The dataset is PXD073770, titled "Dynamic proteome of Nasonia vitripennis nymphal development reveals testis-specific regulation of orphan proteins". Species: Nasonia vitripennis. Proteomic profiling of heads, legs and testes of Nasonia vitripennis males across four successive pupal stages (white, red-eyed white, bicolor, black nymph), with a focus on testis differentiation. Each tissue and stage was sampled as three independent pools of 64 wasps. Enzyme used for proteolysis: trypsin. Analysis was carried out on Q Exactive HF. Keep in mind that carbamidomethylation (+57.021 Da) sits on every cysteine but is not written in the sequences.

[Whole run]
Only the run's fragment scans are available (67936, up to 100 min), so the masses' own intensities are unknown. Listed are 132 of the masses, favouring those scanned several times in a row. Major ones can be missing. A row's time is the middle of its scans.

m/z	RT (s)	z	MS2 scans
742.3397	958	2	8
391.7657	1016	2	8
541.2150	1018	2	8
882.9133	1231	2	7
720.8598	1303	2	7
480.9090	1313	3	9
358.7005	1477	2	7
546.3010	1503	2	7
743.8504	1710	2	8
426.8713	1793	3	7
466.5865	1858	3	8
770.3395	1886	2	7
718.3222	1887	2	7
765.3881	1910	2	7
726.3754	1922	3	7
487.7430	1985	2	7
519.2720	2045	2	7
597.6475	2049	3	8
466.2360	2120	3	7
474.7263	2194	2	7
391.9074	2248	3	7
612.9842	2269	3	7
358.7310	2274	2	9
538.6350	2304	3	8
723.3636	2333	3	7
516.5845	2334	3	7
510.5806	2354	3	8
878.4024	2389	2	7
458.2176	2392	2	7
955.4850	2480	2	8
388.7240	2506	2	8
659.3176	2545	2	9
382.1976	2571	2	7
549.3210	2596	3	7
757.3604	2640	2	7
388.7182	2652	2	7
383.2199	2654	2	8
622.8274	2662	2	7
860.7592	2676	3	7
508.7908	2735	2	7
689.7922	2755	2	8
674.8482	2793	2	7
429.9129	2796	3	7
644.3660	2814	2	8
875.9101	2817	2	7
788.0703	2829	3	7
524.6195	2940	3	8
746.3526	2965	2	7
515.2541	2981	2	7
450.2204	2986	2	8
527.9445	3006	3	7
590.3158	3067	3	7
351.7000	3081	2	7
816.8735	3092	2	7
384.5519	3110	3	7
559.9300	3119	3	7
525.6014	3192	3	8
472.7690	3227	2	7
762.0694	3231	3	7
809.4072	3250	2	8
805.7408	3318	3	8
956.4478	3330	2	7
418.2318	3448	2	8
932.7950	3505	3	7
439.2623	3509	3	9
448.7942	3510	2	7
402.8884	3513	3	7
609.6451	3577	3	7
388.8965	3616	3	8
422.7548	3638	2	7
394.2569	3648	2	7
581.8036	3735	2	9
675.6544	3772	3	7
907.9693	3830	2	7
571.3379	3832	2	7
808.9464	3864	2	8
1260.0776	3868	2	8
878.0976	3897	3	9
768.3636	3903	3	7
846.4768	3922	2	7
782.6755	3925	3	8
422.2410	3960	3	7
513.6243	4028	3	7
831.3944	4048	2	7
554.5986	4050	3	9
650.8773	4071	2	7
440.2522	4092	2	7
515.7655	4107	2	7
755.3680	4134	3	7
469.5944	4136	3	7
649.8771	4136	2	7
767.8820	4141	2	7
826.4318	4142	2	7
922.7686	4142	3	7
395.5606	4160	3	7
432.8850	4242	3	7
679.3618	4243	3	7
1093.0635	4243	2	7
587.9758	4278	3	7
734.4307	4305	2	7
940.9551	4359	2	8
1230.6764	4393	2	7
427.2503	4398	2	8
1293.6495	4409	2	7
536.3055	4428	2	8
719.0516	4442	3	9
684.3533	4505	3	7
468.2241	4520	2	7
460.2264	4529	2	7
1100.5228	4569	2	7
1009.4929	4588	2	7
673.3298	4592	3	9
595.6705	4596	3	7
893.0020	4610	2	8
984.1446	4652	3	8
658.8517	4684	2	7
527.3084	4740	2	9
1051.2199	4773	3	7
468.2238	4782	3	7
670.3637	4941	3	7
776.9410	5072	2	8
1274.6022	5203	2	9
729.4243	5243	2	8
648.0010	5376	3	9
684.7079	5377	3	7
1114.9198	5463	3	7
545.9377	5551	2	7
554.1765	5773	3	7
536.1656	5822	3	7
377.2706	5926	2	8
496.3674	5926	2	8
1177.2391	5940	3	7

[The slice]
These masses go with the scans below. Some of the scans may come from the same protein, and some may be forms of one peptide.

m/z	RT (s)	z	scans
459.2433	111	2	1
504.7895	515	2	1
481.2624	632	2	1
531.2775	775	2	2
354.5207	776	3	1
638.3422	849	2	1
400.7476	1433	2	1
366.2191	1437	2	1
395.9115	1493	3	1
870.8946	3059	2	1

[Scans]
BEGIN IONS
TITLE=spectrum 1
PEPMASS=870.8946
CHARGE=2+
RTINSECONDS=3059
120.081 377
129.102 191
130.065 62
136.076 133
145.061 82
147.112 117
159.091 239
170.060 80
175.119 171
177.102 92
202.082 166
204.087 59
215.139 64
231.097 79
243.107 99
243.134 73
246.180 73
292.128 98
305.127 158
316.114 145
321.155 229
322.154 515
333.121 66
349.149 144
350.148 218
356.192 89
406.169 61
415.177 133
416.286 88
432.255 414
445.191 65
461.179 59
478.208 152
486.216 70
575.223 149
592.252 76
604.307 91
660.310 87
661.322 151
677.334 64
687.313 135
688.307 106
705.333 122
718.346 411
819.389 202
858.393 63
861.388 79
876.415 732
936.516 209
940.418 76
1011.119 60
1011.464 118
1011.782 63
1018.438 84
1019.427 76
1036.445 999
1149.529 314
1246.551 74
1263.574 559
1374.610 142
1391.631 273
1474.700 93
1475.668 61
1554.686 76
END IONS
Identified fragments:
* 175.12 = y1 +R
* 432.26 = y4 +SGI
* 604.31 = y6 +GD
* 661.32 = y7 +G
* 718.35 = y8 +G
* 819.39 = y9 +T
* 876.42 = y10 +G
* 1036.45 = y11 +C
* 1149.53 = y12 +L
* 1263.57 = y13 +N
* 1391.63 = y14 +Q
* 1554.69 = y15 +Y
* 350.15 = b2 +WY
* 478.21 = b3 +Q
* 592.25 = b4 +N
* 705.33 = b5 +L
* 1018.44 = y11-H2O
* 1019.43 = y11-NH3
* 1246.55 = y13-NH3
* 1374.61 = y14-NH3
* 461.18 = b3-NH3
* 575.22 = b4-NH3
* 688.31 = b5-NH3
* 322.15 = a2
* 145.06 = int SG
* 243.11 = int QN
* 292.13 = int YQ
* 356.19 = int QNL
* 406.17 = int YQN
* 136.08 = immonium Y
* 159.09 = immonium W
Call: WYQNLCGTGGGDSGIR
Match confidence: 99%
From: FUN14 domain-containing protein 1 (A0A7M7QWG4)

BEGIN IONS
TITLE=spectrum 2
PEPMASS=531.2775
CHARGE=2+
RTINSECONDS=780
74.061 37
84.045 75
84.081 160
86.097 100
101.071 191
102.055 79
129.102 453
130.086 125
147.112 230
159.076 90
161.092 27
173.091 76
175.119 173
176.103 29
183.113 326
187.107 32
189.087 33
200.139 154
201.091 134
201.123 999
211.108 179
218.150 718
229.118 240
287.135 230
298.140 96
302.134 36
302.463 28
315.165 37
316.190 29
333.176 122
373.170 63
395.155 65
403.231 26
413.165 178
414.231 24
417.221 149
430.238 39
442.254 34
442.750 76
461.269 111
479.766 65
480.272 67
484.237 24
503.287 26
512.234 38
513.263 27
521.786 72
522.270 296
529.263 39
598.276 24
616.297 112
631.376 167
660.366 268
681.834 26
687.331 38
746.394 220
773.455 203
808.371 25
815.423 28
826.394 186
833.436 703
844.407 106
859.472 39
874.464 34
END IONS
Identified fragments:
* 147.11 = y1 +K
* 218.15 = y2 +A
* 333.18 = y3 +D
* 461.27 = y4 +K
* 631.38 = y6 +VA
* 316.19 = y6^2
* 833.44 = y8 +SD
* 417.22 = y8^2
* 229.12 = b2 +EV
* 844.41 = b8
* 129.10 = y1-H2O
* 130.09 = y1-NH3
* 200.14 = y2-H2O
* 315.17 = y3-H2O
* 815.42 = y8-H2O
* 211.11 = b2-H2O
* 298.14 = b3-H2O
* 413.17 = b4-H2O
* 512.23 = b5-H2O
* 826.39 = b8-H2O
* 102.06 = a1
* 201.12 = a2
* 522.27 = precursor-H2O^2
* 187.11 = int VS
* 302.13 = int VSD
* 373.17 = int SDVA
* 414.23 = int DVAK
* 84.05 = immonium E-H2O
* 84.08 = immonium K-NH3
Call: EVSDVAKDAK
Match confidence: 99%
From: FUN14 domain-containing protein 1 (A0A7M7QWG4)

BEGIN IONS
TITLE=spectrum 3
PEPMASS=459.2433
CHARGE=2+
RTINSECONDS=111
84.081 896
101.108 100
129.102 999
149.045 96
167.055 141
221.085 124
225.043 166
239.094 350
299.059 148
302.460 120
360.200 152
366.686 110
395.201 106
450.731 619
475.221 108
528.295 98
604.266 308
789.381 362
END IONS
Identified fragments:
* 360.20 = y3 +ANR
* 475.22 = y4 +D
* 604.27 = y5 +E
* 366.69 = y6^2 +K
* 789.38 = y7 +G
* 395.20 = y7^2
* 101.11 = a1
* 450.73 = precursor-NH3^2
* 84.08 = immonium K-NH3
Call: KGKEDANR
Match confidence: 99%
From: FUN14 domain-containing protein 1 (A0A7M7QWG4)

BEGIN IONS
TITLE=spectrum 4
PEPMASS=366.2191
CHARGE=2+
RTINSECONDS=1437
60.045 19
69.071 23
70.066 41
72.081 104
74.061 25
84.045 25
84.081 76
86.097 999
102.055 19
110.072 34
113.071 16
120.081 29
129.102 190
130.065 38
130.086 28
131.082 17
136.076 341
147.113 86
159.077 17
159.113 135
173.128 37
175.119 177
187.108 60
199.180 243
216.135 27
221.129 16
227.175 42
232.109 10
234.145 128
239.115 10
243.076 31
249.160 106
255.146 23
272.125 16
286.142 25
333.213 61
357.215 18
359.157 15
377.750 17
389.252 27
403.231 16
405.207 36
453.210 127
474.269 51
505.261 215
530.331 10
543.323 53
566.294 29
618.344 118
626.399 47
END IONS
Identified fragments:
* 147.11 = y1 +K
* 234.15 = y2 +S
* 333.21 = y3 +V
* 505.26 = y5 +GD
* 618.34 = y6 +L
* 227.18 = b2 +IL
* 129.10 = y1-H2O
* 130.09 = y1-NH3
* 216.14 = y2-H2O
* 199.18 = a2
* 357.22 = precursor-H2O^2
* 159.11 = int VS-CO
* 187.11 = int VS
* 272.13 = int GDV
* 286.14 = int LGD
* 359.16 = int GDVS
* 60.05 = immonium S
* 72.08 = immonium V
* 84.08 = immonium K-NH3
* 86.10 = immonium L/I
Call: ILGDVSK
Match confidence: 99%
From: FUN14 domain-containing protein 1 (A0A7M7QWG4)

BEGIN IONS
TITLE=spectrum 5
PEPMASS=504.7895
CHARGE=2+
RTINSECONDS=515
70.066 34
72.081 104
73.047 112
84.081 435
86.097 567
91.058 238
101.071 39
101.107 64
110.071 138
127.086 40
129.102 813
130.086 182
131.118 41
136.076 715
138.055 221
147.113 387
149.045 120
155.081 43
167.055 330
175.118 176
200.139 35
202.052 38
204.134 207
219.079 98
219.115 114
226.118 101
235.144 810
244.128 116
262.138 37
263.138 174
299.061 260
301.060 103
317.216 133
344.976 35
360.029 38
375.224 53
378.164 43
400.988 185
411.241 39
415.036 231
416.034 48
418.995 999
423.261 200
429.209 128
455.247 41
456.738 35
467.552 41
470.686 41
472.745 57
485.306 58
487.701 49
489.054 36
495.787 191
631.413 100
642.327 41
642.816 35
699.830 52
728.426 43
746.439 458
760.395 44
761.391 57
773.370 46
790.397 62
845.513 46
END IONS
Identified fragments:
* 147.11 = y1 +K
* 262.14 = y2 +D
* 375.22 = y3 +L
* 631.41 = y5 +KK
* 746.44 = y6 +D
* 845.51 = y7 +V
* 423.26 = y7^2
* 263.14 = b2 +YV
* 378.16 = b3 +D
* 129.10 = y1-H2O
* 130.09 = y1-NH3
* 244.13 = y2-H2O
* 485.31 = y4-H2O
* 728.43 = y6-H2O
* 235.14 = a2
* 495.79 = precursor-H2O^2
* 72.08 = immonium V
* 84.08 = immonium K-NH3
* 86.10 = immonium L/I
* 101.11 = immonium K
* 136.08 = immonium Y
Call: YVDKKLDK
Match confidence: 99%
From: FUN14 domain-containing protein 1 (A0A7M7QWG4)

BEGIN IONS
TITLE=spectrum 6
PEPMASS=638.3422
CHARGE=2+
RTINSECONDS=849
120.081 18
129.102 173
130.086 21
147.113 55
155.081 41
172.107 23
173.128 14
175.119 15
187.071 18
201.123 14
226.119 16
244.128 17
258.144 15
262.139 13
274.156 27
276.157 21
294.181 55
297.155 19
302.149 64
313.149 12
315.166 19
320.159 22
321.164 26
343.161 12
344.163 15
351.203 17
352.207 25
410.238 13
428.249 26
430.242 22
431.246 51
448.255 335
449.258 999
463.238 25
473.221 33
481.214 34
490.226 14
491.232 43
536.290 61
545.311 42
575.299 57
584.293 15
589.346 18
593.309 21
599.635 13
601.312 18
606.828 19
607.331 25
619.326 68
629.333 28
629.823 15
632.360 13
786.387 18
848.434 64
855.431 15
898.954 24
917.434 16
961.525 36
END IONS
Identified fragments:
* 147.11 = y1 +K
* 276.16 = y2 +E
* 632.36 = y5 +KVE
* 848.43 = y7 +TD
* 961.53 = y8 +I
* 545.31 = y9^2 +K
* 187.07 = b2 +AD
* 315.17 = b3 +K
* 428.25 = b4 +I
* 129.10 = y1-H2O
* 130.09 = y1-NH3
* 258.14 = y2-H2O
* 297.16 = b3-H2O
* 410.24 = b4-H2O
* 629.33 = precursor-H2O^2
* 629.82 = precursor-NH3^2
Call: ADKITDKVEEK
Match confidence: 90%
From: FUN14 domain-containing protein 1 (A0A7M7QWG4)

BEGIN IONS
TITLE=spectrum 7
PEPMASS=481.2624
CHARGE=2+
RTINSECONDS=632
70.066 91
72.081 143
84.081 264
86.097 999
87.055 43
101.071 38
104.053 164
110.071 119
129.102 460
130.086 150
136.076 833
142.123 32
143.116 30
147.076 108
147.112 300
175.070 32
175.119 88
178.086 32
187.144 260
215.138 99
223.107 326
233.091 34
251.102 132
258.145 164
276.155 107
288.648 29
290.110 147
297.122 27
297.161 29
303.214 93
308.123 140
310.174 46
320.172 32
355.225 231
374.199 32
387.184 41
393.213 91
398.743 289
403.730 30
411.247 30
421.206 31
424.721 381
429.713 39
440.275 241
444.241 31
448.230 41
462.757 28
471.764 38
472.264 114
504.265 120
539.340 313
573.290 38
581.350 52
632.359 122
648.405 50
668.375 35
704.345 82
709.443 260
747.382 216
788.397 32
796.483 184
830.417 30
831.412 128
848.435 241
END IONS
Compared with scan 6, this peptide measures about 314.16 Da lighter. Recurring here: scan 6's y1, y2, y5 and y7.
Identified fragments:
* 147.11 = y1 +K
* 276.16 = y2 +E
* 504.27 = y4 +VE
* 632.36 = y5 +K
* 747.38 = y6 +D
* 374.20 = y6^2
* 848.44 = y7 +T
* 424.72 = y7^2
* 215.14 = b2 +IT
* 129.10 = y1-H2O
* 130.09 = y1-NH3
* 258.15 = y2-H2O
* 387.18 = y3-H2O
* 830.42 = y7-H2O
* 831.41 = y7-NH3
* 187.14 = a2
* 444.24 = int TDKV
* 72.08 = immonium V
* 84.08 = immonium K-NH3
* 86.10 = immonium L/I
Call: ITDKVEEK
Match confidence: 99%
From: FUN14 domain-containing protein 1 (A0A7M7QWG4)
Likely co-fragmented peptide: YSGLVHRK [z=2] - b2 251.10, y2 303.21, b3 308.12, b4 421.21, y3 440.28, y4 539.34, y6 709.44

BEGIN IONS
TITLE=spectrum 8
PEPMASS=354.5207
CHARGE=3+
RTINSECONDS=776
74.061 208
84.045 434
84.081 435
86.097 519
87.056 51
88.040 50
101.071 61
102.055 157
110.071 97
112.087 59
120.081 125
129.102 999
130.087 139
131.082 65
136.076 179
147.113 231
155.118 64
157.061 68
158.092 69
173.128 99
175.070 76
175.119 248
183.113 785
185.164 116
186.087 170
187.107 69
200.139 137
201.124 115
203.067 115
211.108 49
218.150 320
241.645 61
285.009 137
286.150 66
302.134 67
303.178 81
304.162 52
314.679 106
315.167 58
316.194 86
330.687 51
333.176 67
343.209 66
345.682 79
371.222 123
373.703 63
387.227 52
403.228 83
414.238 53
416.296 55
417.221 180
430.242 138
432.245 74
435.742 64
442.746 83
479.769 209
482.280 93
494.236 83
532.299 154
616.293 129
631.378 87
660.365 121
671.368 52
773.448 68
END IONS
Same neutral mass as scan 2, at another charge and at about the same time. Recurring here: that scan's y1, y2, y3, y6, y6^2 and y8^2.
Identified fragments:
* 147.11 = y1 +K
* 74.06 = y1^2
* 218.15 = y2 +A
* 333.18 = y3 +D
* 631.38 = y6 +VAK
* 316.19 = y6^2
* 373.70 = y7^2 +D
* 417.22 = y8^2 +S
* 129.10 = y1-H2O
* 130.09 = y1-NH3
* 200.14 = y2-H2O
* 315.17 = y3-H2O
* 211.11 = b2-H2O
* 102.06 = a1
* 201.12 = a2
* 302.13 = int VSD
* 84.05 = immonium E-H2O
* 84.08 = immonium K-NH3
* 88.04 = immonium D
Call: EVSDVAKDAK
Match confidence: 99%
From: FUN14 domain-containing protein 1 (A0A7M7QWG4)

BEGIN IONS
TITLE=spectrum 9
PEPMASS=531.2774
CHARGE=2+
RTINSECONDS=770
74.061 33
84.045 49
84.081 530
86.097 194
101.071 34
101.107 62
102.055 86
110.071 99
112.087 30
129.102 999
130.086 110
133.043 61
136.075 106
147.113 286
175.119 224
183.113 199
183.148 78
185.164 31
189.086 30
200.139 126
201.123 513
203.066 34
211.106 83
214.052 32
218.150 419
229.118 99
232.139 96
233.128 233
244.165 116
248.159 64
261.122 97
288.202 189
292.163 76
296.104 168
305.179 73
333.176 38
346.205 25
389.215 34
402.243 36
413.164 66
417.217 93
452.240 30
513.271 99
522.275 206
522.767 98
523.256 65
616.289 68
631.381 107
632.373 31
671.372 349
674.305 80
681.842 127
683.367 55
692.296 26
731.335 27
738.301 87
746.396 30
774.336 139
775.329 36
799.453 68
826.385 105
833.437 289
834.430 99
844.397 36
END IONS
Same neutral mass as scan 8, in a different charge state and at about the same time. The peaks in common include scan 8's y1, y2, y3, y6 and y8^2.
Identified fragments:
* 147.11 = y1 +K
* 218.15 = y2 +A
* 333.18 = y3 +D
* 631.38 = y6 +VAK
* 746.40 = y7 +D
* 833.44 = y8 +S
* 417.22 = y8^2
* 229.12 = b2 +EV
* 844.40 = b8
* 129.10 = y1-H2O
* 130.09 = y1-NH3
* 200.14 = y2-H2O
* 211.11 = b2-H2O
* 413.16 = b4-H2O
* 826.39 = b8-H2O
* 102.06 = a1
* 201.12 = a2
* 522.28 = precursor-H2O^2
* 522.77 = precursor-NH3^2
* 84.05 = immonium E-H2O
* 84.08 = immonium K-NH3
* 101.11 = immonium K
Call: EVSDVAKDAK
Match confidence: 99%
From: FUN14 domain-containing protein 1 (A0A7M7QWG4)

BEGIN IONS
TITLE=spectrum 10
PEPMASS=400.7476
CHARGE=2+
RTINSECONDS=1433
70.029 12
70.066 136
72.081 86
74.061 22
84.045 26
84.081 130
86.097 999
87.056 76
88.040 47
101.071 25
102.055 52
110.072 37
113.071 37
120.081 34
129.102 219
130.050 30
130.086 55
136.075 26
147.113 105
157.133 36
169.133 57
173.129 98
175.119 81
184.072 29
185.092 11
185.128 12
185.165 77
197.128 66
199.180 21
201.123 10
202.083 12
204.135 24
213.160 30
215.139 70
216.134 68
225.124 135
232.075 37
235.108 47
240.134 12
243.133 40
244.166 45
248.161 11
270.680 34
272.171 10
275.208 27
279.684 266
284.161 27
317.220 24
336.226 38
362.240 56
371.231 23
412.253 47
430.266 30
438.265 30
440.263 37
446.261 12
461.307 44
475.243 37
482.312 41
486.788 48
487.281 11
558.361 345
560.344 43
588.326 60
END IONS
Identified fragments:
* 147.11 = y1 +K
* 275.21 = y2 +K
* 362.24 = y3 +S
* 461.31 = y4 +V
* 558.36 = y5 +P
* 279.68 = y5^2
* 336.23 = y6^2 +L
* 130.05 = b1 +[Acetyl]-S
* 243.13 = b2 +L
* 129.10 = y1-H2O
* 130.09 = y1-NH3
* 270.68 = y5-H2O^2
* 225.12 = b2-H2O
* 102.06 = a1
* 215.14 = a2
* 169.13 = int PV-CO
* 197.13 = int PV
* 216.13 = int SK
* 284.16 = int PVS
* 412.25 = int PVSK
* 70.07 = immonium P
* 72.08 = immonium V
* 84.08 = immonium K-NH3
* 86.10 = immonium L/I
Call: [Acetyl]-SLPVSKK
Match confidence: 99%
From: FUN14 domain-containing protein 1 (A0A7M7QWG4)

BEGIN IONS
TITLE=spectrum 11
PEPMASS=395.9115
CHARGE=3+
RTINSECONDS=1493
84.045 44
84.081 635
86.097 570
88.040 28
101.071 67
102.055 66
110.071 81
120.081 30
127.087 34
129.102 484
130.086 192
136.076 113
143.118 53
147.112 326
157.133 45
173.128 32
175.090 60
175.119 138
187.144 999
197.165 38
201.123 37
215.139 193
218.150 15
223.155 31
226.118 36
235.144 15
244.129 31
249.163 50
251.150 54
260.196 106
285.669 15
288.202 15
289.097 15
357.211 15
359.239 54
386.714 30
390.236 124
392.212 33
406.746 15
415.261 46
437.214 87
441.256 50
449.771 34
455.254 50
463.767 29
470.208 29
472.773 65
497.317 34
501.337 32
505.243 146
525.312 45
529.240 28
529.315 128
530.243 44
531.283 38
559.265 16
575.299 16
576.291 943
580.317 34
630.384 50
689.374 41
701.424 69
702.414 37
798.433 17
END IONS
Identified fragments:
* 147.11 = y1 +K
* 260.20 = y2 +L
* 187.14 = y3^2 +L
* 501.34 = y4 +Q
* 630.38 = y5 +E
* 701.42 = y6 +A
* 415.26 = y7^2 +K
* 472.77 = y8^2 +D
* 529.32 = y9^2 +L
* 357.21 = b3 +KLD
* 463.77 = b8^2
* 129.10 = y1-H2O
* 130.09 = y1-NH3
* 406.75 = y7-NH3^2
* 455.25 = b8-NH3^2
* 390.24 = precursor-NH3^3
* 244.13 = int DK
* 84.05 = immonium E-H2O
* 84.08 = immonium K-NH3
* 86.10 = immonium L/I
* 88.04 = immonium D
* 101.07 = immonium Q
* 102.06 = immonium E
Call: KLDKAEQLLK
Match confidence: 99%
From: FUN14 domain-containing protein 1 (A0A7M7QWG4)

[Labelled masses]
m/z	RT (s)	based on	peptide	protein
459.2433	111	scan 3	KGKEDANR	FUN14 domain-containing protein 1 (A0A7M7QWG4)
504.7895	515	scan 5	YVDKKLDK	FUN14 domain-containing protein 1 (A0A7M7QWG4)
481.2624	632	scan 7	ITDKVEEK	FUN14 domain-containing protein 1 (A0A7M7QWG4)
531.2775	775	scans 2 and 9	EVSDVAKDAK	FUN14 domain-containing protein 1 (A0A7M7QWG4)
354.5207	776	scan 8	EVSDVAKDAK	FUN14 domain-containing protein 1 (A0A7M7QWG4)
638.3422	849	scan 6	ADKITDKVEEK	FUN14 domain-containing protein 1 (A0A7M7QWG4)
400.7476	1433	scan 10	[Acetyl]-SLPVSKK	FUN14 domain-containing protein 1 (A0A7M7QWG4)
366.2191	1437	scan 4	ILGDVSK	FUN14 domain-containing protein 1 (A0A7M7QWG4)
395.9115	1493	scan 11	KLDKAEQLLK	FUN14 domain-containing protein 1 (A0A7M7QWG4)
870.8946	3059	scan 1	WYQNLCGTGGGDSGIR	FUN14 domain-containing protein 1 (A0A7M7QWG4)

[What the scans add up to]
- Scans 1, 2, 3, 4, 5, 6, 7, 8, 9, 10 and 11: 9 peptides of FUN14 domain-containing protein 1 (A0A7M7QWG4). These scans cover residues 25-48, 54-60, 119-129, 144-157 and 166-181 of its 204 residues.